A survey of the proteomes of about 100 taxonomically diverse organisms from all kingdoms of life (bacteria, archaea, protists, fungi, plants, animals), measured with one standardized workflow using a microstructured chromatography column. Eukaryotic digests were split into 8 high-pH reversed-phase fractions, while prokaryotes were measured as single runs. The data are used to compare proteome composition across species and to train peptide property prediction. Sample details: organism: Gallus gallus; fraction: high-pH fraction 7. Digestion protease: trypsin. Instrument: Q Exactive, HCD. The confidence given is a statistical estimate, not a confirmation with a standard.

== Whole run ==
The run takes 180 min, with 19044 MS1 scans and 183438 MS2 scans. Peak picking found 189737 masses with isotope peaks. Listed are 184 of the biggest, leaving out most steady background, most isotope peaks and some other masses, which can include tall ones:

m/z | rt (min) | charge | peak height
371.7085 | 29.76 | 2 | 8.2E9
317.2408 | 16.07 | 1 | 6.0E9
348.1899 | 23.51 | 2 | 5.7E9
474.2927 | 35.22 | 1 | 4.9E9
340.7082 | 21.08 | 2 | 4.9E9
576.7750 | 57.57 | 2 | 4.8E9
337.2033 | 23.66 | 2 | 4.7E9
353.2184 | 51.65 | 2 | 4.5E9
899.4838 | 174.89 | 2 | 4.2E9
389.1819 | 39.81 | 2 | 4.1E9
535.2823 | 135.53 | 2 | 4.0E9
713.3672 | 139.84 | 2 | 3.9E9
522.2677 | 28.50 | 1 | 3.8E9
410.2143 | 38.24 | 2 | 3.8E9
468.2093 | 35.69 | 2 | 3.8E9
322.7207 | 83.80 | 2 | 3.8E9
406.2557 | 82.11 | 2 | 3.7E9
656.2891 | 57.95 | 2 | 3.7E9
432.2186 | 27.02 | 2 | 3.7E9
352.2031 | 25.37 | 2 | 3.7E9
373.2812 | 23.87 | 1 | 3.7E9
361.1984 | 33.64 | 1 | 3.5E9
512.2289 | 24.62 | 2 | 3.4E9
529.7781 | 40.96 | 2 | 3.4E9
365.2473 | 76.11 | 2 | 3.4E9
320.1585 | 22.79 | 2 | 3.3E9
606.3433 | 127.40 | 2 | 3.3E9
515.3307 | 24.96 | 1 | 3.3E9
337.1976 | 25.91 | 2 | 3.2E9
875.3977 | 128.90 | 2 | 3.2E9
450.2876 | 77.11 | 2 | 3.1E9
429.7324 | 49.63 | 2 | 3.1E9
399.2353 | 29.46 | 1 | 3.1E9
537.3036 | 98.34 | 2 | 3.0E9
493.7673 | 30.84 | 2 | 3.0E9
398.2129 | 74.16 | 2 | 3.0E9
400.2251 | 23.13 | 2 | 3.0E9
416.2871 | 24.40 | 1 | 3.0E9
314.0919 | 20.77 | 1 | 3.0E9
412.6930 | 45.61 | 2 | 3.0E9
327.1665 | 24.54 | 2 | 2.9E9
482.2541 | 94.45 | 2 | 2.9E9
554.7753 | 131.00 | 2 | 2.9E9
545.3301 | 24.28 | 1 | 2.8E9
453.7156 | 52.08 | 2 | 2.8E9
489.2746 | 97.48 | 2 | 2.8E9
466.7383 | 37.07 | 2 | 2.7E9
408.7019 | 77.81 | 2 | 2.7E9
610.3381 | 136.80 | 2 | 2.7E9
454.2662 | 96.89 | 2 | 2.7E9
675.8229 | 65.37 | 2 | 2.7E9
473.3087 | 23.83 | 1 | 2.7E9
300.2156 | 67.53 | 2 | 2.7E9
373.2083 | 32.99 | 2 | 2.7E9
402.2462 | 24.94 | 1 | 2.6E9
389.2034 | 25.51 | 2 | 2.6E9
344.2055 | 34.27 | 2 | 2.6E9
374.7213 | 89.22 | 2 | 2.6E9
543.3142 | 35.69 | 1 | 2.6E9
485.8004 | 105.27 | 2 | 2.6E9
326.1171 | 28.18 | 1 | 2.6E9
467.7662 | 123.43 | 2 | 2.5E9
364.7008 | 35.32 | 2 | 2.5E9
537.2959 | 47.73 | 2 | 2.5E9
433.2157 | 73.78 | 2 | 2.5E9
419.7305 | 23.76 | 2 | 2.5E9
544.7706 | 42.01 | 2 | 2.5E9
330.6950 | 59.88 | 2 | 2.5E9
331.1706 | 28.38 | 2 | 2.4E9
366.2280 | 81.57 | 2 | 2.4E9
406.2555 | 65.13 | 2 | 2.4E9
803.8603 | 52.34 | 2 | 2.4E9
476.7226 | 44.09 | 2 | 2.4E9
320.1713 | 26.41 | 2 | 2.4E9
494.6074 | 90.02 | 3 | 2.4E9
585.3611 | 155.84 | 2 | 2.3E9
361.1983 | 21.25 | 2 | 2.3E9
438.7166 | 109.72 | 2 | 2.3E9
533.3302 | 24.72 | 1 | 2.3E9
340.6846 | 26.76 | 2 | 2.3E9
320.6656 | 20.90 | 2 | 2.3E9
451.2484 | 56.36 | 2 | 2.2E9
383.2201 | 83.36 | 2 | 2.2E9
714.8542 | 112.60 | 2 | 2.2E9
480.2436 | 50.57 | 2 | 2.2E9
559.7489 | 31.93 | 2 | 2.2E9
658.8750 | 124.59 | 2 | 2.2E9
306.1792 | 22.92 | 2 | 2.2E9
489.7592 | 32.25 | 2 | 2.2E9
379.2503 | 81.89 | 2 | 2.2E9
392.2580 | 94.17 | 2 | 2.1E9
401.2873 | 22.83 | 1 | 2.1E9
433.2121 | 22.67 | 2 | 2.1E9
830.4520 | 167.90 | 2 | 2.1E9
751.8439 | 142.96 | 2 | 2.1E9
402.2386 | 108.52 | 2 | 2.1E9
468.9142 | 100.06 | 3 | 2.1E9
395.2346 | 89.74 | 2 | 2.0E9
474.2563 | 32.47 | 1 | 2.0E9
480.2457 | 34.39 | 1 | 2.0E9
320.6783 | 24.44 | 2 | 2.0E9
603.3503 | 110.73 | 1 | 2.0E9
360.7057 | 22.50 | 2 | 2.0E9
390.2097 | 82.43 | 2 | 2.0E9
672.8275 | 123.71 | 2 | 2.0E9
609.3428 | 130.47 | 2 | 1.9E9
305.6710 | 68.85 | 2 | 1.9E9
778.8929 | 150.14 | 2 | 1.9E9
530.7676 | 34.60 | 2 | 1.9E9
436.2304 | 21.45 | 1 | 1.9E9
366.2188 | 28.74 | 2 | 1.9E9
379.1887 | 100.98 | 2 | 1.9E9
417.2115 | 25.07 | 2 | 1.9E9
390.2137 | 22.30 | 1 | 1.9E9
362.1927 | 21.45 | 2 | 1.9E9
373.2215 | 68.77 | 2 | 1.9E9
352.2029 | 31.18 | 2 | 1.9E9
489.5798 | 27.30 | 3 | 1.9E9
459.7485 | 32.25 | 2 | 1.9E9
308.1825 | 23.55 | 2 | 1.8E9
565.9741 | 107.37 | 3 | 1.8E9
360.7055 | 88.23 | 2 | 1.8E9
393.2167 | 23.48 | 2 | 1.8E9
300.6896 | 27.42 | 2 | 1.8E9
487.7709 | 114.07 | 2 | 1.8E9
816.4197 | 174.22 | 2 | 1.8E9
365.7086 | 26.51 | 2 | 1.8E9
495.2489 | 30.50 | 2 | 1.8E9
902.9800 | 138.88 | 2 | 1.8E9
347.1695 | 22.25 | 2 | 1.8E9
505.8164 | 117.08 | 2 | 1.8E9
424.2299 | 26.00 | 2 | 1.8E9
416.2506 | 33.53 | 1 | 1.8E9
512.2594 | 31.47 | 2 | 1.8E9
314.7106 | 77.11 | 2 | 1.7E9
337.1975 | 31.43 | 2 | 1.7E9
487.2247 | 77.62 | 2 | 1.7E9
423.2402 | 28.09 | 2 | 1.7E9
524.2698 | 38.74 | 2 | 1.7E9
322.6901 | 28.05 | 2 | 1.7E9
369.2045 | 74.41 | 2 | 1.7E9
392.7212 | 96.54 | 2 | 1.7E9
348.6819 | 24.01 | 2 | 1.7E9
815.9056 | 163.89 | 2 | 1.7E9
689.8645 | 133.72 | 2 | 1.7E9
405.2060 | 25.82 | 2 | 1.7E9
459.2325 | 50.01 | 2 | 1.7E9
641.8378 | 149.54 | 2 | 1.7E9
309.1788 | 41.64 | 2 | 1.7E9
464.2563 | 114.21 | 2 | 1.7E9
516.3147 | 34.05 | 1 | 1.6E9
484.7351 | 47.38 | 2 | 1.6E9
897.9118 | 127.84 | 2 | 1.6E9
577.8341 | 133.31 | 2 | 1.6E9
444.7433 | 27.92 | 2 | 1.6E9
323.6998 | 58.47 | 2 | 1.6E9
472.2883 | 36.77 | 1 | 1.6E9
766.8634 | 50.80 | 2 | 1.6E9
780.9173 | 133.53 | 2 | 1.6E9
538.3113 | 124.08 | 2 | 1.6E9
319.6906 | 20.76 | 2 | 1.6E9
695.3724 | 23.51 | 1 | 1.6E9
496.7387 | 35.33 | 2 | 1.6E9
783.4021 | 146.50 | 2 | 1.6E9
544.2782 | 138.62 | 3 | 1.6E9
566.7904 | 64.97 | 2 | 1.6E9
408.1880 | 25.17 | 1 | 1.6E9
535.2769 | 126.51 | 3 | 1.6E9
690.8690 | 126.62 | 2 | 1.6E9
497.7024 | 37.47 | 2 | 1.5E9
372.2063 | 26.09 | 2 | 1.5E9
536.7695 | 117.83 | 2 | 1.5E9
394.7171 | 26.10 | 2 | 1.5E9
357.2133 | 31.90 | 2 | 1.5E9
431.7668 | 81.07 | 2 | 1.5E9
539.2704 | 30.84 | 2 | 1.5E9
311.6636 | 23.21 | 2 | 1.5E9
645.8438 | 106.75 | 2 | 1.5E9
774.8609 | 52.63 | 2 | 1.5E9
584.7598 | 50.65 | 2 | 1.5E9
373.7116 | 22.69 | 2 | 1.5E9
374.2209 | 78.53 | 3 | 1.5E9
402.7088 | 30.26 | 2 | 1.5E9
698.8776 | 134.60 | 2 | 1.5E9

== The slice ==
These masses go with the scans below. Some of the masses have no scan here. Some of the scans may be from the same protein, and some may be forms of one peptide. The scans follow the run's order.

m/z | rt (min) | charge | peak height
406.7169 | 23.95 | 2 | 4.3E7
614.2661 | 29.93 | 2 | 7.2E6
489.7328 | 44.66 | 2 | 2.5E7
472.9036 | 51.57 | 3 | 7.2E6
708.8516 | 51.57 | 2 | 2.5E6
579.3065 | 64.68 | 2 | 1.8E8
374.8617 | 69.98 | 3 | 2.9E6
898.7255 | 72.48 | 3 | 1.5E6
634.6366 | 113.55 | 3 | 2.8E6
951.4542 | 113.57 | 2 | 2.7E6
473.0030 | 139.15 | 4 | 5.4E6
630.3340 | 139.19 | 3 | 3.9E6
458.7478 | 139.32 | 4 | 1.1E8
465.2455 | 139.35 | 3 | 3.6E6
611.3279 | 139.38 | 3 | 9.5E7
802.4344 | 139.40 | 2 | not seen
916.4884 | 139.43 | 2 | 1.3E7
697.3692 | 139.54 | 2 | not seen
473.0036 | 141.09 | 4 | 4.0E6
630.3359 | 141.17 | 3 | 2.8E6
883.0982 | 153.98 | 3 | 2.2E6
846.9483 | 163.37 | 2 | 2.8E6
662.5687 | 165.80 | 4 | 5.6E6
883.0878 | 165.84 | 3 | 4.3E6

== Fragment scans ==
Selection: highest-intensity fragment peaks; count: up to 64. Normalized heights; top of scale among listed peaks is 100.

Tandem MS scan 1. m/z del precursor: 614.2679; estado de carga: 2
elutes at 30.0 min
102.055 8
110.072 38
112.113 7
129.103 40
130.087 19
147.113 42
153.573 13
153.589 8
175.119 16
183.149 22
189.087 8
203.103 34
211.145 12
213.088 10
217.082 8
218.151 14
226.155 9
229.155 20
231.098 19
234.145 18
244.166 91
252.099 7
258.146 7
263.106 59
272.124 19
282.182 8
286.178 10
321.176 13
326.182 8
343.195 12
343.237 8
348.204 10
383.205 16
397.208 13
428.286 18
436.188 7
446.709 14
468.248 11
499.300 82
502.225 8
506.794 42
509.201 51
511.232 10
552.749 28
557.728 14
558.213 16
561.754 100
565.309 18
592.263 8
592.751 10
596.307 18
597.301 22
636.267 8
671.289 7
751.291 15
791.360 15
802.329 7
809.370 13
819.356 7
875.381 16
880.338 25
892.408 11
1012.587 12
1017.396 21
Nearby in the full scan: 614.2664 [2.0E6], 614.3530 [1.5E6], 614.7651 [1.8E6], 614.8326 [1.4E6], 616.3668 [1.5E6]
Top hit: [+26.0157]-LAHEDAEC[+57.0215]EK (uncertain)
Protein: ATP-binding cassette sub-family F member 2 (ABCF2, Q5ZM62), if the peptide is right
Marked peaks: {"y1": 147.113, "y3": 436.188, "y5": 636.267, "y6": 751.291, "y7": 880.338, "y8": 1017.396, "y8(2+)": 509.201, "b2": 211.145, "b3": 348.204, "y1-18": 129.103, "y1-17": 130.087, "y2-18": 258.146, "a1": 112.113, "a2": 183.149, "immonium E": 102.055, "immonium H": 110.072}

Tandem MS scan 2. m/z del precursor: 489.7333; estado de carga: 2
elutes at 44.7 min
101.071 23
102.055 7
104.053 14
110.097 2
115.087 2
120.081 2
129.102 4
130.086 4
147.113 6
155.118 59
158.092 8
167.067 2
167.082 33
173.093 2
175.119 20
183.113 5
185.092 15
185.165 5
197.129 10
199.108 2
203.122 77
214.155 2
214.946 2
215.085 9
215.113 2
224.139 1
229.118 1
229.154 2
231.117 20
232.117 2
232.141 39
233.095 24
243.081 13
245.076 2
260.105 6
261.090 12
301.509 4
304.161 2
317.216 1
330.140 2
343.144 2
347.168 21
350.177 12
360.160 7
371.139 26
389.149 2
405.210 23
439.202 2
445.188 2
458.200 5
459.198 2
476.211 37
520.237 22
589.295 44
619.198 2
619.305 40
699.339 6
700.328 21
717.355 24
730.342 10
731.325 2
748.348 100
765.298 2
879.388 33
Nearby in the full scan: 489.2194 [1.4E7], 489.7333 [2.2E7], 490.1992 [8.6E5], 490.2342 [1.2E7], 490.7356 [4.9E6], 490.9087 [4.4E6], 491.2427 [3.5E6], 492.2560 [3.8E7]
Top hit: VMEVDTER (secure)
Protein: ATP-binding cassette sub-family F member 2 (ABCF2, Q5ZM62)
Marked peaks: {"y1": 175.119, "y2": 304.161, "y3": 405.210, "y4": 520.237, "y5": 619.305, "y6": 748.348, "y7": 879.388, "b2": 231.117, "b3": 360.160, "y1-17": 158.092, "y6-18": 730.342, "y6-17": 731.325, "a2": 203.122, "int EV": 229.118, "int ME-28": 233.095, "int ME-18": 243.081, "int ME": 261.090, "immonium E": 102.055, "immonium M": 104.053}

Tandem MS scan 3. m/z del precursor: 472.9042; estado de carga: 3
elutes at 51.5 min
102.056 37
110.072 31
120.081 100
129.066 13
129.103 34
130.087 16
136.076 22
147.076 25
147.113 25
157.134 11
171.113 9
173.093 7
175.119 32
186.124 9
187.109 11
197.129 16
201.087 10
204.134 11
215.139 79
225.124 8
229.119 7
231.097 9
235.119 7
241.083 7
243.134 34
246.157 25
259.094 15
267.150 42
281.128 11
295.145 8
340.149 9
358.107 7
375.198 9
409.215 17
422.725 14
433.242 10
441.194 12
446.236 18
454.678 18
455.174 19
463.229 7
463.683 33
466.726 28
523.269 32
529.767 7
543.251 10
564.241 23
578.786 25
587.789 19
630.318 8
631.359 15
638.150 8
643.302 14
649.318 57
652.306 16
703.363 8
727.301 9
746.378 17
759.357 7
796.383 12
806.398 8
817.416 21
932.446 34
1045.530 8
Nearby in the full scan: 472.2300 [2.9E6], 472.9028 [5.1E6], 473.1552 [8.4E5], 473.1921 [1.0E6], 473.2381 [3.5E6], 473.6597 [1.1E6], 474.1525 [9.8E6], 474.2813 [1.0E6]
Top hit: LEELDADK[+57.0215]AEAR (probable)
Protein: ATP-binding cassette sub-family F member 2 (ABCF2, Q5ZM62)
Marked peaks: {"y1": 175.119, "y2": 246.157, "y3": 375.198, "y4": 446.236, "y5": 631.359, "y6": 746.378, "y7": 817.416, "y7(2+)": 409.215, "y8": 932.446, "y8(2+)": 466.726, "y9": 1045.530, "y9(2+)": 523.269, "y10(2+)": 587.789, "y11(2+)": 652.306, "b2": 243.134, "y10-18(2+)": 578.786, "y11-18(2+)": 643.302, "b2-18": 225.124, "a2": 215.139, "immonium E": 102.056}

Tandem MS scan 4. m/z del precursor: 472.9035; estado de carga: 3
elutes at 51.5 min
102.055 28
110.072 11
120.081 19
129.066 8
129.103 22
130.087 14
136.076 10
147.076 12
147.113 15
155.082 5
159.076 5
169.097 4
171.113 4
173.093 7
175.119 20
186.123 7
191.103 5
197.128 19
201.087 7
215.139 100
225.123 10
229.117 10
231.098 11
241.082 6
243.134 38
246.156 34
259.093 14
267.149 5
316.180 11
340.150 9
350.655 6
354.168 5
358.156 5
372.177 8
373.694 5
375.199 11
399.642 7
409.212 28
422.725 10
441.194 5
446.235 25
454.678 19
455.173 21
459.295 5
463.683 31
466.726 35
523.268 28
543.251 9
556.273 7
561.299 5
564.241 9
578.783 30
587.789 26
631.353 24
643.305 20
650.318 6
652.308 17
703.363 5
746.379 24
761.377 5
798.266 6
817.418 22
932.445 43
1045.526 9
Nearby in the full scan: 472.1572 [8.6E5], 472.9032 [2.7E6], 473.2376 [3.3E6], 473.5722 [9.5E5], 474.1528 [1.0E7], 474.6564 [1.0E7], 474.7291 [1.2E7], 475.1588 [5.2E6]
The same precursor as scan 3 and at about the same time. The peaks in common include that scan's y7, y7(2+), y8, y8(2+), y9, y9(2+), y10(2+) and y11(2+).
Top hit: LEELDADK[+57.0215]AEAR (probable)
Protein: ATP-binding cassette sub-family F member 2 (ABCF2, Q5ZM62)
Marked peaks: {"y1": 175.119, "y2": 246.156, "y3": 375.199, "y4": 446.235, "y5": 631.353, "y5(2+)": 316.180, "y6": 746.379, "y6(2+)": 373.694, "y7": 817.418, "y7(2+)": 409.212, "y8": 932.445, "y8(2+)": 466.726, "y9": 1045.526, "y9(2+)": 523.268, "y10(2+)": 587.789, "y11(2+)": 652.308, "b2": 243.134, "b3": 372.177, "y10-18(2+)": 578.783, "y11-18(2+)": 643.305, "b2-18": 225.123, "b3-18": 354.168, "a2": 215.139, "int AE-28": 173.093, "int AE": 201.087, "int LD": 229.117, "int EE-28": 231.098, "int EE-18": 241.082, "int EE": 259.093, "immonium E": 102.055}

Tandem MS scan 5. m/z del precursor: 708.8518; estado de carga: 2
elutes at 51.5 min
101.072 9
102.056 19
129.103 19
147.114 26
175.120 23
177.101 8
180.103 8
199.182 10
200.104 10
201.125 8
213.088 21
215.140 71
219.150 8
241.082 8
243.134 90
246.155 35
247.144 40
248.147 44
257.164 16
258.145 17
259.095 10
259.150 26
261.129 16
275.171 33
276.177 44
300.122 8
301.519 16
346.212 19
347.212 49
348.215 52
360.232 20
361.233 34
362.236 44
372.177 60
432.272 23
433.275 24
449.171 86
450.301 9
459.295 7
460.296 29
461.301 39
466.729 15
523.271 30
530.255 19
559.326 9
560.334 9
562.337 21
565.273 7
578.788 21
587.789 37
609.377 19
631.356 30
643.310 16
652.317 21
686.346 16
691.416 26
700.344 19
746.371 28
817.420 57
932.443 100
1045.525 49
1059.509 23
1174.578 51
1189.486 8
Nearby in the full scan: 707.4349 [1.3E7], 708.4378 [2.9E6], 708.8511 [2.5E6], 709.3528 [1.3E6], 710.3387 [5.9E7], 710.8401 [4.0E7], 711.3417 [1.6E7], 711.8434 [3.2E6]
Same neutral mass as scan 4, at another charge and at about the same time. The peaks in common include that scan's y6, y7, y8, y8(2+), y9, y9(2+), y10(2+) and y11(2+).
Top hit: LEELDADK[+57.0215]AEAR (favoured); else LEELDADKAE[+57.0215]AR (outside chance)
These differ only in where the modification sits.
Protein: ATP-binding cassette sub-family F member 2 (ABCF2, Q5ZM62), if the peptide is right
Marked peaks for the leading candidate: {"y1": 175.120, "y2": 246.155, "y5": 631.356, "y6": 746.371, "y7": 817.420, "y8": 932.443, "y8(2+)": 466.729, "y9": 1045.525, "y9(2+)": 523.271, "y10": 1174.578, "y10(2+)": 587.789, "y11(2+)": 652.317, "b2": 243.134, "b3": 372.177, "y10-18(2+)": 578.788, "y11-18(2+)": 643.310, "a2": 215.140, "precursor-17(2+)": 700.344, "int EE-18": 241.082, "int K[+57.0215]A": 257.164, "int EE": 259.095, "immonium E": 102.056}

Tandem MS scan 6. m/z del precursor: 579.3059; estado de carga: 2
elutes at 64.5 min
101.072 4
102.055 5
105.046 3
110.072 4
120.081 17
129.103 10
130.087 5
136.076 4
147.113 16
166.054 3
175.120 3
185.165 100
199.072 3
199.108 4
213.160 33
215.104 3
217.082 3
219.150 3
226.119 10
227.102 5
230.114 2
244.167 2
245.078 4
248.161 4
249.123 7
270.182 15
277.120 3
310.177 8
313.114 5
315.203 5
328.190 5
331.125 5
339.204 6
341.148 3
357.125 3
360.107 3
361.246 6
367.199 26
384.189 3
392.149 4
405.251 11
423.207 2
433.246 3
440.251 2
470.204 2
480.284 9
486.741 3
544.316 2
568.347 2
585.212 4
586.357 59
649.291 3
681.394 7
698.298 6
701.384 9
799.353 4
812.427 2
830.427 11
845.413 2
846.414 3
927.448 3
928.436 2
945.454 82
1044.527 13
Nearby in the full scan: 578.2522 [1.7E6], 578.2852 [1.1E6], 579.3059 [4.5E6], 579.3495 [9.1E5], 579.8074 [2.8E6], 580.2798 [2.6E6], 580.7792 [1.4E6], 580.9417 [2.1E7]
Top hit: LVDEDPQLTK (secure)
Protein: ATP-binding cassette sub-family F member 2 (ABCF2, Q5ZM62)
Marked peaks: {"y1": 147.113, "y2": 248.161, "y3": 361.246, "y5": 586.357, "y6": 701.384, "y7": 830.427, "y8": 945.454, "y9": 1044.527, "b2": 213.160, "b3": 328.190, "y1-18": 129.103, "y1-17": 130.087, "y5-18": 568.347, "y8-18": 927.448, "b3-18": 310.177, "a2": 185.165, "int VD": 215.104, "int DE-28": 217.082, "int PQ": 226.119, "int DE": 245.078, "int PQL": 339.204, "int DPQ": 341.148, "int DED": 360.107, "int PQLT": 440.251, "immonium Q": 101.072, "immonium E": 102.055}

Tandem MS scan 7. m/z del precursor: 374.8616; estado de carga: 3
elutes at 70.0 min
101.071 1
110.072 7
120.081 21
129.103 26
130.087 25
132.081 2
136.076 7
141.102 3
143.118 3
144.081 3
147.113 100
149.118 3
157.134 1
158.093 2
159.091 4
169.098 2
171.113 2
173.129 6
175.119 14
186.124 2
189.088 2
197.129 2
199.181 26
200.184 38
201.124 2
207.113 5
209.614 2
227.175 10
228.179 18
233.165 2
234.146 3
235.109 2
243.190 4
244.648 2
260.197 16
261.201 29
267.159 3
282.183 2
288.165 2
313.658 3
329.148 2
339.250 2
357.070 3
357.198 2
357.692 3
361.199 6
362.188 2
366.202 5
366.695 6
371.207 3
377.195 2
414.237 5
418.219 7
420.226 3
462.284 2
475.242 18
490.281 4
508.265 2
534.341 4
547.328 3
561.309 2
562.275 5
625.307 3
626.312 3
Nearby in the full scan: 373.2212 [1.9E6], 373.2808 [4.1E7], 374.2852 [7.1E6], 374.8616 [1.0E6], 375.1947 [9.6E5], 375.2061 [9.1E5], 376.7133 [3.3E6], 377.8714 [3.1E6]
Top hit: [+57.0215]-LKDFSGGWR (uncertain); else LK[+57.0215]DFSGGWR (outside chance)
These differ only in where the modification sits.
Protein: ATP-binding cassette sub-family F member 2 (ABCF2, Q5ZM62), if the peptide is right
Marked peaks for the leading candidate: {"y1": 175.119, "y2": 361.199, "y3": 418.219, "y3(2+)": 209.614, "y4": 475.242, "y5": 562.275, "b1": 171.113, "b3": 414.237, "b4": 561.309, "y1-17": 158.093, "b2-17": 282.183, "b2-18(2+)": 141.102, "a1": 143.118, "immonium F": 120.081, "immonium W": 159.091}

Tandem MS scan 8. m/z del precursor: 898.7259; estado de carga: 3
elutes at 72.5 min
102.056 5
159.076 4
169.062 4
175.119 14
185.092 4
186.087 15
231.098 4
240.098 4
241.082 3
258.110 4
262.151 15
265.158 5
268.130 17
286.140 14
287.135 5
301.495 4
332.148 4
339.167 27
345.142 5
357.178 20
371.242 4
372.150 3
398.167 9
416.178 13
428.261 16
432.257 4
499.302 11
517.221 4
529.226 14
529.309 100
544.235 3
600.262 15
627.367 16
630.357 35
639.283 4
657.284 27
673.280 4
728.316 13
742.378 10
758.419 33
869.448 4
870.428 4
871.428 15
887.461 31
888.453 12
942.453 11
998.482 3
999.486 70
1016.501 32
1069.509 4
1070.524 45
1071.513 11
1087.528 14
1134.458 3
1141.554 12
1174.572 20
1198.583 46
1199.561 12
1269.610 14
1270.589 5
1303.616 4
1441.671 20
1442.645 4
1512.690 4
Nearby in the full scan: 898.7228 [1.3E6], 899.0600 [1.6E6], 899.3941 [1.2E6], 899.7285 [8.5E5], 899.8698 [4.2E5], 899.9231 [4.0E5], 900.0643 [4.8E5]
Top hit: GQTETSSINNDDEESAEEQTPGLSR (secure)
Protein: E3 ubiquitin-protein ligase RNF34 (RNF34, A0A8V1A9M0)
Marked peaks: {"y1": 175.119, "y2": 262.151, "y4": 432.257, "y5": 529.309, "y5(2+)": 265.158, "y6": 630.357, "y7": 758.419, "y8": 887.461, "y9": 1016.501, "y11": 1174.572, "y12": 1303.616, "b2": 186.087, "b3": 287.135, "b4": 416.178, "b5": 517.221, "y8-18": 869.448, "y8-17": 870.428, "y9-18": 998.482, "b2-17": 169.062, "b4-18": 398.167, "b7-18": 673.280, "int SA": 159.076, "int TE": 231.098, "int EQ-18": 240.098, "int EQ": 258.110, "int TET": 332.148, "immonium E": 102.056}

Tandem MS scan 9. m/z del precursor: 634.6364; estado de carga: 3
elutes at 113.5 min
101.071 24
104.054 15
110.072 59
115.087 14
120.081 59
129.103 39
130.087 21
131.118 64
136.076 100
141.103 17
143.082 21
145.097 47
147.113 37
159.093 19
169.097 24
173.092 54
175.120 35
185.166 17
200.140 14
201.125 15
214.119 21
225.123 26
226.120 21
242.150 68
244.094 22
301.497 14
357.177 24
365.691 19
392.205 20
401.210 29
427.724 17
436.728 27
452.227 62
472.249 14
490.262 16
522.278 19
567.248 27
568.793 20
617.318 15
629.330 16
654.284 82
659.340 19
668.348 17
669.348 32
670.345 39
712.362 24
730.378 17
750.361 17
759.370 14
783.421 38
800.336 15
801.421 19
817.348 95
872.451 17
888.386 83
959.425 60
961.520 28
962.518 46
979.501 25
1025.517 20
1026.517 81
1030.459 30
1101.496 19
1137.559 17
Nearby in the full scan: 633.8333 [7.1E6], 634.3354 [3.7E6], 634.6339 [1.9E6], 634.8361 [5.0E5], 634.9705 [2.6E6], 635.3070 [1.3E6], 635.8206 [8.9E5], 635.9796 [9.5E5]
Top hit: TATAATAAAAAAAAYSDGYGR (secure)
Protein: RNA binding protein fox-1 homolog 2 (RBFOX2, O43251, Homo sapiens)
Marked peaks: {"y1": 175.120, "y4": 452.227, "y5": 567.248, "y6": 654.284, "y7": 817.348, "y8": 888.386, "y9": 959.425, "y10": 1030.459, "y11": 1101.496, "b2": 173.092, "b8": 659.340, "b9": 730.378, "b10": 801.421, "b11": 872.451, "b9-18": 712.362, "a2": 145.097, "int AAA": 214.119, "immonium Y": 136.076}

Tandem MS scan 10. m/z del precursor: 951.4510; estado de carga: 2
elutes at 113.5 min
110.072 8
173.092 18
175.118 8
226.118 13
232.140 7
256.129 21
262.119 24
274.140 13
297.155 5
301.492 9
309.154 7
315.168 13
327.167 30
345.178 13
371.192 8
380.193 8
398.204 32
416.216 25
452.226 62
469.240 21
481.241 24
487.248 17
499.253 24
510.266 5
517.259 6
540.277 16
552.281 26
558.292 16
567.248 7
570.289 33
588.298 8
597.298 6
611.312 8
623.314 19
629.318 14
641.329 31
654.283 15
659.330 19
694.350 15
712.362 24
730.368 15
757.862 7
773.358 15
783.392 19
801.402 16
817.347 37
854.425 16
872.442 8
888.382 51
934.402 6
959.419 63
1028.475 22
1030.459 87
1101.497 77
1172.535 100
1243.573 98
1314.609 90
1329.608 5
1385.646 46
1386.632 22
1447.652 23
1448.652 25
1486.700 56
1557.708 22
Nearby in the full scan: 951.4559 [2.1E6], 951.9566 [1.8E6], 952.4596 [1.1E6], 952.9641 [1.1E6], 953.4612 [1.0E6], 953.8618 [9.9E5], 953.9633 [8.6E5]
Same neutral mass as scan 9, in a different charge state and at about the same time. Shared peaks include that scan's y4, y5, y6, y7, y8, y9, y10 and y11.
Top hit: TATAATAAAAAAAAYSDGYGR (secure)
Protein: RNA binding protein fox-1 homolog 2 (RBFOX2, O43251, Homo sapiens)
Marked peaks: {"y1": 175.118, "y2": 232.140, "y4": 452.226, "y5": 567.248, "y6": 654.283, "y7": 817.347, "y8": 888.382, "y9": 959.419, "y10": 1030.459, "y11": 1101.497, "y12": 1172.535, "y13": 1243.573, "y14": 1314.609, "y15": 1385.646, "y16": 1486.700, "y17": 1557.708, "b2": 173.092, "b3": 274.140, "b4": 345.178, "b5": 416.216, "b6": 517.259, "b7": 588.298, "b8": 659.330, "b9": 730.368, "b10": 801.402, "b11": 872.442, "b3-18": 256.129, "b4-18": 327.167, "b5-18": 398.204, "b6-18": 499.253, "b7-18": 570.289, "b8-18": 641.329, "b9-18": 712.362, "b10-18": 783.392, "b11-18": 854.425, "int ATAA": 315.168}

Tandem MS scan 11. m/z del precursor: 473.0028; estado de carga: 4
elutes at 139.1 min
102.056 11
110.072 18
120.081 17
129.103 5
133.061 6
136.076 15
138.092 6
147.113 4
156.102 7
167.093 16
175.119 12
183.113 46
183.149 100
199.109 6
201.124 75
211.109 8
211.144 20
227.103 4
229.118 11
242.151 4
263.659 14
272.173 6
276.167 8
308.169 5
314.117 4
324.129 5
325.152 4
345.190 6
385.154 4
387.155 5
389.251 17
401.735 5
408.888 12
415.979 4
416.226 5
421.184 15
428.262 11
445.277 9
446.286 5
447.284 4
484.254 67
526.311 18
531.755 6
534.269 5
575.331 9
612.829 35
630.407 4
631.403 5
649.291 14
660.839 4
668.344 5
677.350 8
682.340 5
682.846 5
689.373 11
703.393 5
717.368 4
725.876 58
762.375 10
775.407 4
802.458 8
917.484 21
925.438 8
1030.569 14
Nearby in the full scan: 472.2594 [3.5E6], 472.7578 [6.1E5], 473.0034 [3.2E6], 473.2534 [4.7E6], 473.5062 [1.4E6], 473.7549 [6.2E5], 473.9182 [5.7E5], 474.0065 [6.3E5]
Top hit: EVPIPEH[+57.0215]IDIYHLTR (probable)
Protein: ATP-binding cassette sub-family F member 2 (ABCF2, Q5ZM62)
Marked peaks: {"y1": 175.119, "y2": 276.167, "y3": 389.251, "y4": 526.311, "y4(2+)": 263.659, "y5": 689.373, "y5(2+)": 345.190, "y6": 802.458, "y6(2+)": 401.735, "y7": 917.484, "y8": 1030.569, "y9(2+)": 612.829, "y9(3+)": 408.888, "y10(2+)": 677.350, "y11(2+)": 725.876, "y11(3+)": 484.254, "y13(4+)": 415.979, "b2": 229.118, "y10-18(2+)": 668.344, "y11-17(2+)": 717.368, "b2-18": 211.109, "a1": 102.056, "a2": 201.124, "int PI-28": 183.149, "int PE-28": 199.109, "int PI": 211.144, "int PE": 227.103, "int EH[+57.0215]": 324.129, "int PEH[+57.0215]": 421.184, "int IPEH[+57.0215]": 534.269, "int PEH[+57.0215]ID": 649.291, "int PEH[+57.0215]IDI": 762.375, "immonium H": 110.072, "immonium Y": 136.076, "y13(4+) M+1": 416.226}

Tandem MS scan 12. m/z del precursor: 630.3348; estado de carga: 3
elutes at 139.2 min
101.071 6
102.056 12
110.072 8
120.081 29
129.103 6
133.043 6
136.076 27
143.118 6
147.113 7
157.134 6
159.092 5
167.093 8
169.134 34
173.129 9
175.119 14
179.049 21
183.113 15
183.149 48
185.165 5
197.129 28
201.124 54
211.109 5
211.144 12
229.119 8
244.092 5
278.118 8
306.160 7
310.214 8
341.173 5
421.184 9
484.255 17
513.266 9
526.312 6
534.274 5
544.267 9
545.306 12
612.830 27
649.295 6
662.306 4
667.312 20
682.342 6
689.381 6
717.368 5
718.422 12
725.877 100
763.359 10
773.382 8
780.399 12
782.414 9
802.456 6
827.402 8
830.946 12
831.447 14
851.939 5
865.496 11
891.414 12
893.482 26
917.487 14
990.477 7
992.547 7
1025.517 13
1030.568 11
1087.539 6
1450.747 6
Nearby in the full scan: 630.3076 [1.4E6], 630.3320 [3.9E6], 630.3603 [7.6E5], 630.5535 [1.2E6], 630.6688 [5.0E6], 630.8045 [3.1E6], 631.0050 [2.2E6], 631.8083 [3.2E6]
Same neutral mass as scan 11, in a different charge state and at about the same time. Recurring here: scan 11's y1, y4, y5, y6, y7, y8, y9(2+) and y11(2+).
Top hit: EVPIPEH[+57.0215]IDIYHLTR (probable)
Protein: ATP-binding cassette sub-family F member 2 (ABCF2, Q5ZM62)
Marked peaks: {"y1": 175.119, "y4": 526.312, "y5": 689.381, "y6": 802.456, "y7": 917.487, "y8": 1030.568, "y9(2+)": 612.830, "y11": 1450.747, "y11(2+)": 725.877, "y12(2+)": 782.414, "y13(2+)": 830.946, "b2": 229.119, "b9": 1087.539, "b9(2+)": 544.267, "b11(2+)": 682.342, "y11-17(2+)": 717.368, "b2-18": 211.109, "a1": 102.056, "a2": 201.124, "int VP-28": 169.134, "int PI-28": 183.149, "int VP": 197.129, "int PI": 211.144, "int VPI": 310.214, "int PEH[+57.0215]": 421.184, "int PEH[+57.0215]ID": 649.295, "immonium H": 110.072, "immonium Y": 136.076, "y13(2+) M+1": 831.447}

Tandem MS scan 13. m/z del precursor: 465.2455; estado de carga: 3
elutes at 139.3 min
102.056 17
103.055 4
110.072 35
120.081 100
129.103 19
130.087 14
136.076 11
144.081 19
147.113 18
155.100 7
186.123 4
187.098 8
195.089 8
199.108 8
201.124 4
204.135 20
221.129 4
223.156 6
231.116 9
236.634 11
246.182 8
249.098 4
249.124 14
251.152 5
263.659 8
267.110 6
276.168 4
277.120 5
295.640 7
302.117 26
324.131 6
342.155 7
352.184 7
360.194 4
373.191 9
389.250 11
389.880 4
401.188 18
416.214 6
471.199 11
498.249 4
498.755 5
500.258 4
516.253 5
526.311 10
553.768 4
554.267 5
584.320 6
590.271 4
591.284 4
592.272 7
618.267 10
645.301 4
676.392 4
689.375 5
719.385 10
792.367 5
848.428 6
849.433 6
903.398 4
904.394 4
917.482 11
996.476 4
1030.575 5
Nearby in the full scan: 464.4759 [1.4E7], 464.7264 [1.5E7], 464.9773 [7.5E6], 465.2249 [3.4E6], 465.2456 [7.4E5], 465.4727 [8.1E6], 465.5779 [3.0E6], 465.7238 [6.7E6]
Against scan 11, this peptide measures about 495.27 Da lighter. Shared peaks include scan 11's y2, y3, y4, y4(2+), y5, y7 and y8.
Top hit: PEHIDIYHLTR (probable)
Protein: ATP-binding cassette sub-family F member 2 (ABCF2, Q5ZM62)
Marked peaks: {"y2": 276.168, "y3": 389.250, "y4": 526.311, "y4(2+)": 263.659, "y5": 689.375, "y7": 917.482, "y8": 1030.575, "y9(2+)": 584.320, "y9(3+)": 389.880, "b5": 592.272, "y3-18(2+)": 186.123, "a2": 199.108, "immonium E": 102.056, "immonium H": 110.072, "immonium Y": 136.076}

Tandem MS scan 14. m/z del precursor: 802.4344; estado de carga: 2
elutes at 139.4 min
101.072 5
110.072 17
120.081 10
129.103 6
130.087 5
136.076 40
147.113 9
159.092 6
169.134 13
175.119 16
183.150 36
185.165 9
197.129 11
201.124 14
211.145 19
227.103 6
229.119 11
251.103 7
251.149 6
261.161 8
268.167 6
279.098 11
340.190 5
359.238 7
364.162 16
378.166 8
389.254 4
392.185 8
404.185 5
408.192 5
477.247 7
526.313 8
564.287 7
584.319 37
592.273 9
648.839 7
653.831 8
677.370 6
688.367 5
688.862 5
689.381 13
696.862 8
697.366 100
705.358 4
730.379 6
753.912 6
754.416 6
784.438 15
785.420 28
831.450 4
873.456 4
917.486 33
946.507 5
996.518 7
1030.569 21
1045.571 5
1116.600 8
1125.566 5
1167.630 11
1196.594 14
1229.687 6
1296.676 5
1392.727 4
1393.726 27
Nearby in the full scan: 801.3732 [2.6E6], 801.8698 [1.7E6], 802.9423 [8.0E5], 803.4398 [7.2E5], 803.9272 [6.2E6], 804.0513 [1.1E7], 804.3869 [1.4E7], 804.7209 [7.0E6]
Against scan 13, the neutral mass is about 210.14 Da heavier. Shared peaks include scan 13's y3, y4, y5, y7, y8 and y9(2+).
Top hit: PIPEHIDIYHLTR (secure)
Protein: ATP-binding cassette sub-family F member 2 (ABCF2, Q5ZM62)
Marked peaks: {"y1": 175.119, "y3": 389.254, "y4": 526.313, "y5": 689.381, "y7": 917.486, "y8": 1030.569, "y9": 1167.630, "y9(2+)": 584.319, "y10": 1296.676, "y10(2+)": 648.839, "y11": 1393.726, "y11(2+)": 697.366, "y12(2+)": 753.912, "b2": 211.145, "y11-18(2+)": 688.367, "a2": 183.150, "int ID-28": 201.124, "int PE": 227.103, "int ID": 229.119, "int HI": 251.149, "int IPE": 340.190, "int PEH": 364.162, "int DIY": 392.185, "int IPEH": 477.247, "int PEHID": 592.273, "int PEHIDI": 705.358, "immonium H": 110.072, "immonium Y": 136.076, "y12(2+) M+1": 754.416}

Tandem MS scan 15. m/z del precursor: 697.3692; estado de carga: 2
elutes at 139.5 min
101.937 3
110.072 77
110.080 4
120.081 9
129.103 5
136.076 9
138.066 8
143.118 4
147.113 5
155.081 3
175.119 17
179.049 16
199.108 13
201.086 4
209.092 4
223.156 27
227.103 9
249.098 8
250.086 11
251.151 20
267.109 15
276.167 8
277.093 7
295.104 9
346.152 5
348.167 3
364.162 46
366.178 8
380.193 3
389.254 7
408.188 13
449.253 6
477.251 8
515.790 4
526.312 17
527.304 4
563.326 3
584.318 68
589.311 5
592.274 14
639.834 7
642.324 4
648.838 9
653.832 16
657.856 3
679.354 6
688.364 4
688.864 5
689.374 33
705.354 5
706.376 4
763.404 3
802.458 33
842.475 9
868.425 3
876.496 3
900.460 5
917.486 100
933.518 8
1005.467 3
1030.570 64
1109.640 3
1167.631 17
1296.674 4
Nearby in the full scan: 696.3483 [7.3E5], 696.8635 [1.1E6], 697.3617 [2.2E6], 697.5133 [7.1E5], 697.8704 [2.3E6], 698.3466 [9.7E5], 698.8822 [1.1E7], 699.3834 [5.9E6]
The same neutral mass as scan 13, at another charge and at about the same time. Recurring here: scan 13's b5, y2, y3, y4, y5, y7, y8 and y9(2+).
Top hit: PEHIDIYHLTR (probable)
Protein: ATP-binding cassette sub-family F member 2 (ABCF2, Q5ZM62)
Marked peaks: {"y1": 175.119, "y2": 276.167, "y3": 389.254, "y4": 526.312, "y5": 689.374, "y6": 802.458, "y7": 917.486, "y8": 1030.570, "y8(2+)": 515.790, "y9": 1167.631, "y9(2+)": 584.318, "y10": 1296.674, "y10(2+)": 648.838, "b2": 227.103, "b3": 364.162, "b4": 477.251, "b5": 592.274, "b6": 705.354, "b7": 868.425, "y7-17": 900.460, "y10-18(2+)": 639.834, "b2-18": 209.092, "b3-18": 346.152, "a2": 199.108, "a4": 449.253, "precursor-18(2+)": 688.364, "int HI-28": 223.156, "int EH-18": 249.098, "int HI": 251.151, "int EH": 267.109, "int HID": 366.178, "int EHI": 380.193, "immonium H": 110.072, "immonium Y": 136.076, "precursor-18(2+) M+1": 688.864}

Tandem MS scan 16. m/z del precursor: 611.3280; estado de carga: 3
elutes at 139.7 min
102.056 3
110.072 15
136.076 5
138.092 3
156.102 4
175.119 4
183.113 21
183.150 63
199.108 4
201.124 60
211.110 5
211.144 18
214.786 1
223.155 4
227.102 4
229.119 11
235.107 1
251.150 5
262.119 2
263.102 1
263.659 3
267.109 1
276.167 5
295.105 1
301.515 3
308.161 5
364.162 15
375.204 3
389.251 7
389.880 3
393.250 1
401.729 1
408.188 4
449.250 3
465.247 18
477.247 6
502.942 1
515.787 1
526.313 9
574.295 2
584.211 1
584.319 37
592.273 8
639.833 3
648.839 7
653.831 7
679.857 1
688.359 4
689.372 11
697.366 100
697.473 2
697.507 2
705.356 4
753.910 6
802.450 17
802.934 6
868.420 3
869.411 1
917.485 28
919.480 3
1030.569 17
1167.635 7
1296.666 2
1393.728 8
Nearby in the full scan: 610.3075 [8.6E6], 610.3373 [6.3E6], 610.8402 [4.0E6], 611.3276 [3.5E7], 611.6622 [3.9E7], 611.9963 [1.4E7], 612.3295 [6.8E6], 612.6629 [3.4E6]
Against scan 11, the neutral mass is about 57.02 Da lighter. The peaks in common include that scan's y3, y4, y4(2+), y5, y6, y6(2+), y7 and y8. Moved by the same mass, divided by the ion's charge: scan 11's y9(2+) to 584.319, y10(2+) to 648.839, y11(2+) to 697.366.
Top hit: EVPIPEHIDIYHLTR (secure)
Protein: ATP-binding cassette sub-family F member 2 (ABCF2, Q5ZM62)
Marked peaks: {"y1": 175.119, "y2": 276.167, "y3": 389.251, "y4": 526.313, "y4(2+)": 263.659, "y5": 689.372, "y6": 802.450, "y6(2+)": 401.729, "y7": 917.485, "y8": 1030.569, "y8(2+)": 515.787, "y9": 1167.635, "y9(2+)": 584.319, "y10": 1296.666, "y10(2+)": 648.839, "y11": 1393.728, "y11(2+)": 697.366, "y12(2+)": 753.910, "y12(3+)": 502.942, "b2": 229.119, "b11(2+)": 653.831, "y10-18(2+)": 639.833, "y11-18(2+)": 688.359, "b2-18": 211.110, "b3-18": 308.161, "b8-18(2+)": 449.250, "a1": 102.056, "a2": 201.124, "int PI-28": 183.150, "int PE-28": 199.108, "int PI": 211.144, "int HI-28": 223.155, "int PE": 227.102, "int HI": 251.150, "int EH": 267.109, "int PEH": 364.162, "int IPEH": 477.247, "int PIPEH": 574.295, "int PEHID": 592.273, "int PEHIDI": 705.356, "immonium H": 110.072, "immonium Y": 136.076}

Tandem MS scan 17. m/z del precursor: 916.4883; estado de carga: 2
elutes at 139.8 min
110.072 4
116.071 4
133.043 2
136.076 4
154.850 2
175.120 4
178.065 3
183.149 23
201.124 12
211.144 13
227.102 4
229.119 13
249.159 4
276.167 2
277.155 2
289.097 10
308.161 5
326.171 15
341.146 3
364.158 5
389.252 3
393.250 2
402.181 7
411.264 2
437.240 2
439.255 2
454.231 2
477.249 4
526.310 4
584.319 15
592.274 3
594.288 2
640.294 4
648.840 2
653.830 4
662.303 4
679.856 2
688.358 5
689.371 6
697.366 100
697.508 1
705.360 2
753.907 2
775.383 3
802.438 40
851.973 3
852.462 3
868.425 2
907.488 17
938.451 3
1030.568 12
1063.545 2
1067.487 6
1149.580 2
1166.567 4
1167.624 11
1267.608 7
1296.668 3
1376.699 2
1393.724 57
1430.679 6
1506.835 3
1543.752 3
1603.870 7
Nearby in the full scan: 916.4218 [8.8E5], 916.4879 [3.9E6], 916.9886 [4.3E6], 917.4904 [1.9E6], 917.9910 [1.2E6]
The same neutral mass as scan 16, at another charge and at about the same time. Recurring here: that scan's y8, y9, y9(2+), y10, y10(2+), y11, y11(2+) and y12(2+).
Top hit: EVPIPEHIDIYHLTR (secure)
Protein: ATP-binding cassette sub-family F member 2 (ABCF2, Q5ZM62)
Marked peaks: {"y1": 175.120, "y2": 276.167, "y3": 389.252, "y4": 526.310, "y5": 689.371, "y8": 1030.568, "y9": 1167.624, "y9(2+)": 584.319, "y10": 1296.668, "y10(2+)": 648.840, "y11": 1393.724, "y11(2+)": 697.366, "y12(2+)": 753.907, "y13": 1603.870, "y13(2+)": 802.438, "y14(2+)": 851.973, "b2": 229.119, "b3": 326.171, "b4": 439.255, "b11(2+)": 653.830, "y11-17": 1376.699, "y11-18(2+)": 688.358, "b3-18": 308.161, "a2": 201.124, "a4": 411.264, "precursor-18(2+)": 907.488, "int PI-28": 183.149, "int PI": 211.144, "int PE": 227.102, "int IY-28": 249.159, "int IY": 277.155, "int PIPE": 437.240, "int IPEH": 477.249, "int PEHID": 592.274, "int PEHIDI": 705.360, "immonium H": 110.072, "immonium Y": 136.076}

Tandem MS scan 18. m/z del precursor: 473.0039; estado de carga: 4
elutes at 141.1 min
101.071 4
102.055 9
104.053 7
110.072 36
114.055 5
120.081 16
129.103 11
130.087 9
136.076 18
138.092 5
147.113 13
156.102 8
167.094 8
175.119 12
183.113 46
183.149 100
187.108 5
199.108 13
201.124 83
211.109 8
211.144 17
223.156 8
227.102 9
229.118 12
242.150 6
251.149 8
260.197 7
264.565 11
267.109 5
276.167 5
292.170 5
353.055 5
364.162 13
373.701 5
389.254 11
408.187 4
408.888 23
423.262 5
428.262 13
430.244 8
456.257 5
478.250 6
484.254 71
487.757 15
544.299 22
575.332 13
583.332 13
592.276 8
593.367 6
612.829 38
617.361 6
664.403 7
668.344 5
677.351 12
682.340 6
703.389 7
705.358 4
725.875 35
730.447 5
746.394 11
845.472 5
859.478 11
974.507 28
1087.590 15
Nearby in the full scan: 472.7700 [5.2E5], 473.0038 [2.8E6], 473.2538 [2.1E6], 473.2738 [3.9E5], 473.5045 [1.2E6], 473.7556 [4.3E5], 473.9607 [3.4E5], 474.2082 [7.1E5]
Same neutral mass as scan 12, at another charge, but 2 min later. A modification may sit on another residue here, which would move the fragments between the two sites. Shared peaks include scan 12's b2, y1, y9(2+) and y11(2+).
Top hit: EVPIPEHIDIYH[+57.0215]LTR (probable)
Protein: ATP-binding cassette sub-family F member 2 (ABCF2, Q5ZM62)
Marked peaks: {"y1": 175.119, "y2": 276.167, "y3": 389.254, "y4": 583.332, "y4(2+)": 292.170, "y5": 746.394, "y5(2+)": 373.701, "y6": 859.478, "y6(2+)": 430.244, "y7": 974.507, "y7(2+)": 487.757, "y8": 1087.590, "y8(2+)": 544.299, "y9(2+)": 612.829, "y9(3+)": 408.888, "y10(2+)": 677.351, "y11(2+)": 725.875, "y11(3+)": 484.254, "b2": 229.118, "y10-18(2+)": 668.344, "b2-18": 211.109, "a1": 102.055, "a2": 201.124, "int PI-28": 183.149, "int PE-28": 199.108, "int PI": 211.144, "int HI-28": 223.156, "int PE": 227.102, "int HI": 251.149, "int EH": 267.109, "int PEH": 364.162, "int PEHID": 592.276, "int PEHIDI": 705.358, "immonium H": 110.072, "immonium Y": 136.076}

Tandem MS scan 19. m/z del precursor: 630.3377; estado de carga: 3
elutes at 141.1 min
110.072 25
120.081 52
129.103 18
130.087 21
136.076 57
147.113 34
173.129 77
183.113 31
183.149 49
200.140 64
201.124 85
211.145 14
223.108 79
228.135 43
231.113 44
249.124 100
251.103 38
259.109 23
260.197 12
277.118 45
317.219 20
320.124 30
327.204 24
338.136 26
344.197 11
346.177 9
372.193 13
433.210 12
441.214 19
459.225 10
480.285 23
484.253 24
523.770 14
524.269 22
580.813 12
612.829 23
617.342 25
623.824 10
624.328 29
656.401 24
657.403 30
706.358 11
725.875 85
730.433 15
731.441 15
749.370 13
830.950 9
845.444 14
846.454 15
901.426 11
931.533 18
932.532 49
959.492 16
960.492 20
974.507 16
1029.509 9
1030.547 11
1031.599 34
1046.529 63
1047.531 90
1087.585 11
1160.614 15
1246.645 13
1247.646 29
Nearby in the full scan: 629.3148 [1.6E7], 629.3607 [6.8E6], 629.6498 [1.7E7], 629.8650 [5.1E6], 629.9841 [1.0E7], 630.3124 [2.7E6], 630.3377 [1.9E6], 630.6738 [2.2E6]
Top hit: EVPIPEHIDIYH[+57.0215]LTR (outside chance)
Protein: ATP-binding cassette sub-family F member 2 (ABCF2, Q5ZM62), if the peptide is right
Marked peaks: {"y7": 974.507, "y8": 1087.585, "y9(2+)": 612.829, "y11(2+)": 725.875, "y13(2+)": 830.950, "a2": 201.124, "precursor-18(3+)": 624.328, "immonium H": 110.072, "immonium Y": 136.076}

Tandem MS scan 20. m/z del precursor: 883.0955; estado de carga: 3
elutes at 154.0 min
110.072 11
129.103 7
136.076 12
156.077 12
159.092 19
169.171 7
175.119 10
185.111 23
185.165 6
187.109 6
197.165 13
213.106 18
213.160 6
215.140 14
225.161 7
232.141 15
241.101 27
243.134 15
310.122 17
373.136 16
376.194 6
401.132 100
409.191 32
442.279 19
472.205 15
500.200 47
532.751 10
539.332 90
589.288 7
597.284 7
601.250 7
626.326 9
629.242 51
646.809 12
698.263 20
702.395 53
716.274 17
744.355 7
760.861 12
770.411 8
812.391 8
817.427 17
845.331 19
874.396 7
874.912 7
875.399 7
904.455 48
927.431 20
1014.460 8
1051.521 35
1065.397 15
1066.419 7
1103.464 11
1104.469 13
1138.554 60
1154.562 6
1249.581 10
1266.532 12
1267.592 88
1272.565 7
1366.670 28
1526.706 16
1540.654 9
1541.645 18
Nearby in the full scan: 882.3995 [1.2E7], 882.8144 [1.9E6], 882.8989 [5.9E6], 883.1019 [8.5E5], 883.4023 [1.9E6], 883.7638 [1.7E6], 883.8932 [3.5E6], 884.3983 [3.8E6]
Top hit: YHQHLQEQLDLDLSPLEYM[+15.9949]MK (uncertain); else YHQHLQEQLDLDLSPLEYMM[+15.9949]K (outside chance)
These differ only in where the modification sits.
Protein: ATP-binding cassette sub-family F member 2 (ABCF2, Q5ZM62)
Marked peaks for the leading candidate: {"y7": 927.431, "y8": 1014.460, "b8(2+)": 532.751, "b9(2+)": 589.288, "b10(2+)": 646.809, "b12(2+)": 760.861, "y1-18": 129.103, "immonium H": 110.072, "immonium Y": 136.076}

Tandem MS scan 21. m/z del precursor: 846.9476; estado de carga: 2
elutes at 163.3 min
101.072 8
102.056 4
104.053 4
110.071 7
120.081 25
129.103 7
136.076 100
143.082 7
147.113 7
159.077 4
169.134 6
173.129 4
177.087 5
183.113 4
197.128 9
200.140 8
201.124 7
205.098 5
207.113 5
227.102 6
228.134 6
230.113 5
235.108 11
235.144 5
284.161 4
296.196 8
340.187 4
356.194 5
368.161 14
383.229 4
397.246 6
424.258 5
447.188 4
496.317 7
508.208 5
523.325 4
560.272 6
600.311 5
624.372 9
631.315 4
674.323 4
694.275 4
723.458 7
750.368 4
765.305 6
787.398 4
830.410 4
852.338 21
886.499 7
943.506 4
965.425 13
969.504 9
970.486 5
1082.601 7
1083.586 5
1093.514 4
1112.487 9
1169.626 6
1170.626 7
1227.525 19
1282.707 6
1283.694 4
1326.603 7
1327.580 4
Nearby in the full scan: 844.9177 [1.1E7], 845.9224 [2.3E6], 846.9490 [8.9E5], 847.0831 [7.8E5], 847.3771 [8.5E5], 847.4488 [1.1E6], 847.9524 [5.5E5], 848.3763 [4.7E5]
Top hit: LSPVVGAVYGPELYAAS (secure)
Protein: RNA binding protein fox-1 homolog 2 (RBFOX2, O43251, Homo sapiens)
Marked peaks: {"y2": 177.087, "y7": 750.368, "b2": 201.124, "b4": 397.246, "b5": 496.317, "b7": 624.372, "b9": 886.499, "b12": 1169.626, "b13": 1282.707, "y2-18": 159.077, "y3-18": 230.113, "b2-18": 183.113, "a2": 173.129, "int VGA": 228.134, "int SPV": 284.161, "int PVV": 296.196, "int PEL": 340.187, "int SPVV": 383.229, "int PVVGA": 424.258, "int YGPE": 447.188, "int PVVGAV": 523.325, "immonium E": 102.056, "immonium Y": 136.076, "b12 M+1": 1170.626}

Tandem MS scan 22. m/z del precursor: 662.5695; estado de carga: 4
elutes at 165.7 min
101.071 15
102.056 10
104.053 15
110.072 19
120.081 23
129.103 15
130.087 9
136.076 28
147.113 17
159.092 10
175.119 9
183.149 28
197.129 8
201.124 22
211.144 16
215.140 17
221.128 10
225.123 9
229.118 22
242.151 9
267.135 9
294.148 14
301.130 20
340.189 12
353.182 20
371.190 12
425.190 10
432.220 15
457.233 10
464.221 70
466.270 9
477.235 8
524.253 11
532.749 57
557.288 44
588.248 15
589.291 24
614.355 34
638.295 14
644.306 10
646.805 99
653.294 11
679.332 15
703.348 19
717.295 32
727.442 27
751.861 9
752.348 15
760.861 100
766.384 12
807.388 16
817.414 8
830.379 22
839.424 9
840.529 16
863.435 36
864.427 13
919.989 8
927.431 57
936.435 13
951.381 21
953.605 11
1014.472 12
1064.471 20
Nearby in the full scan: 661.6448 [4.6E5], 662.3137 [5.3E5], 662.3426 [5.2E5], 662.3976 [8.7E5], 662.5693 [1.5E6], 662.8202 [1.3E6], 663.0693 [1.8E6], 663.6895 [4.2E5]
Top hit: YHQHLQEQLDLDLSPLEYMM[+15.9949]K (probable); else YHQHLQEQLDLDLSPLEYM[+15.9949]MK (outside chance)
These differ only in where the modification sits.
Protein: ATP-binding cassette sub-family F member 2 (ABCF2, Q5ZM62)
Marked peaks for the leading candidate: {"y1": 147.113, "y2": 294.148, "y3": 425.190, "y4": 588.248, "y5": 717.295, "y6": 830.379, "y7": 927.431, "y7(2+)": 464.221, "y8": 1014.472, "b2": 301.130, "b5": 679.332, "b6": 807.388, "b7": 936.435, "b8(2+)": 532.749, "b9(2+)": 589.291, "b10(2+)": 646.805, "b11(2+)": 703.348, "b12(2+)": 760.861, "y1-18": 129.103, "y1-17": 130.087, "y4-64": 524.253, "y5-64": 653.294, "y6-64": 766.384, "y7-64": 863.435, "y7-64(2+)": 432.220, "b10-17(2+)": 638.295, "b12-18(2+)": 751.861, "b12-17(2+)": 752.348, "int PL-28": 183.149, "int LS": 201.124, "int PL": 211.144, "int LD": 229.118, "int LQ": 242.151, "int PLE": 340.189, "int LQE-18": 353.182, "int LQE": 371.190, "int LDLD": 457.233, "immonium Q": 101.071, "immonium E": 102.056, "immonium M": 104.053, "immonium H": 110.072, "immonium Y": 136.076}

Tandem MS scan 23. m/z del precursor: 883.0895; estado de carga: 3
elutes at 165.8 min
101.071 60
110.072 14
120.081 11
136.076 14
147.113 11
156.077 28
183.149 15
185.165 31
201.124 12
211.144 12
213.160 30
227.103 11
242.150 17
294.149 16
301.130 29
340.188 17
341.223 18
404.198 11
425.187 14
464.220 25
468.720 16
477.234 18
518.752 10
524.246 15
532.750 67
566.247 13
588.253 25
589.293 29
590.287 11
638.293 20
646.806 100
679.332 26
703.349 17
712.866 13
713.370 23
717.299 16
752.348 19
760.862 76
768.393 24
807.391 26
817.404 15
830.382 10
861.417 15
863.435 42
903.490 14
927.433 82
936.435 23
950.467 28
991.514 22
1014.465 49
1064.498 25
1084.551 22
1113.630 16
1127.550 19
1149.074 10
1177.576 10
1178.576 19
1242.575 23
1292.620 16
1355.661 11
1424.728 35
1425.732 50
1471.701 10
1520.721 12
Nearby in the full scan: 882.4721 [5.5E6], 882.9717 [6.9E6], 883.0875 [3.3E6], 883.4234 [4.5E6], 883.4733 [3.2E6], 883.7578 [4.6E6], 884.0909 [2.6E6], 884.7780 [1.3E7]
The same neutral mass as scan 22, at another charge and at about the same time. The peaks in common include scan 22's y2, y3, y4, y5, y6, y7, y7(2+) and y8.
Top hit: YHQHLQEQLDLDLSPLEYMM[+15.9949]K (probable); else YHQHLQEQLDLDLSPLEYM[+15.9949]MK (outside chance)
These differ only in where the modification sits.
Protein: ATP-binding cassette sub-family F member 2 (ABCF2, Q5ZM62)
Marked peaks for the leading candidate: {"y1": 147.113, "y2": 294.149, "y3": 425.187, "y4": 588.253, "y5": 717.299, "y6": 830.382, "y7": 927.433, "y7(2+)": 464.220, "y8": 1014.465, "y9": 1127.550, "y10": 1242.575, "y11": 1355.661, "b2": 301.130, "b4": 566.247, "b5": 679.332, "b6": 807.391, "b6(2+)": 404.198, "b7": 936.435, "b7(2+)": 468.720, "b8": 1064.498, "b8(2+)": 532.750, "b9": 1177.576, "b9(2+)": 589.293, "b10(2+)": 646.806, "b11(2+)": 703.349, "b12": 1520.721, "b12(2+)": 760.862, "b13(2+)": 817.404, "y7-64": 863.435, "y8-64": 950.467, "y10-64": 1178.576, "b10-17(2+)": 638.293, "b12-17(2+)": 752.348, "int PL-28": 183.149, "int LS": 201.124, "int PL": 211.144, "int LQ": 242.150, "int PLE": 340.188, "immonium Q": 101.071, "immonium H": 110.072, "immonium Y": 136.076}

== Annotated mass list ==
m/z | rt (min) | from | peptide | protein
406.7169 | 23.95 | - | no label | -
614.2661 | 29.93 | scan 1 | [+26.0157]-LAHEDAEC[+57.0215]EK (uncertain) | ABCF2, if the peptide is right
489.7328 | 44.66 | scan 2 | VMEVDTER | ABCF2
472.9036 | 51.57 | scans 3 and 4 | LEELDADK[+57.0215]AEAR | ABCF2
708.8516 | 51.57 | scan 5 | LEELDADK[+57.0215]AEAR (uncertain) | ABCF2, if the peptide is right
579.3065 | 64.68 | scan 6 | LVDEDPQLTK | ABCF2
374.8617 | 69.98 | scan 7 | [+57.0215]-LKDFSGGWR (only a guess) | ABCF2, if the peptide is right
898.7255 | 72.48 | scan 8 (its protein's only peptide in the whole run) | GQTETSSINNDDEESAEEQTPGLSR | RNF34 (rests on one peptide)
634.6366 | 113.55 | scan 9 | TATAATAAAAAAAAYSDGYGR | RBFOX2
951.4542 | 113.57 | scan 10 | TATAATAAAAAAAAYSDGYGR | RBFOX2
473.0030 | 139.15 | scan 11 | EVPIPEH[+57.0215]IDIYHLTR | ABCF2
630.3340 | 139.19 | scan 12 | EVPIPEH[+57.0215]IDIYHLTR | ABCF2
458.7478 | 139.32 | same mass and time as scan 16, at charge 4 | EVPIPEHIDIYHLTR | ABCF2
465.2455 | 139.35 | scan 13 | PEHIDIYHLTR | ABCF2
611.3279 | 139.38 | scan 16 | EVPIPEHIDIYHLTR | ABCF2
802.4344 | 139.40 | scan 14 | PIPEHIDIYHLTR | ABCF2
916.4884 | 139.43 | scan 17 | EVPIPEHIDIYHLTR | ABCF2
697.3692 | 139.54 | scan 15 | PEHIDIYHLTR | ABCF2
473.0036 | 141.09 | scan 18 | EVPIPEHIDIYH[+57.0215]LTR | ABCF2
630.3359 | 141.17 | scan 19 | EVPIPEHIDIYH[+57.0215]LTR (only a guess) | ABCF2, if the peptide is right
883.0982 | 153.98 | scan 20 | YHQHLQEQLDLDLSPLEYM[+15.9949]MK (site uncertain) | ABCF2
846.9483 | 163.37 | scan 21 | LSPVVGAVYGPELYAAS | RBFOX2
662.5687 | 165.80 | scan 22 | YHQHLQEQLDLDLSPLEYMM[+15.9949]K (site uncertain) | ABCF2
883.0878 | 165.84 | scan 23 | YHQHLQEQLDLDLSPLEYMM[+15.9949]K (site uncertain) | ABCF2

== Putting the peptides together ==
- Scans 2, 3, 4, 6, 11, 12, 13, 14, 15, 16, 17, 18, 20, 22 and 23: 7 peptides of ATP-binding cassette sub-family F member 2 (ABCF2, Q5ZM62). These scans cover residues 135-149, 162-169, 196-207, 465-485 and 609-618 of its 623 residues. Scans 1, 5, 7 and 19 may belong here too.
- Scans 9, 10 and 21: 2 peptides of RNA binding protein fox-1 homolog 2 (RBFOX2, O43251, Homo sapiens). These scans cover residues 215-231 and 335-355 of its 390 residues.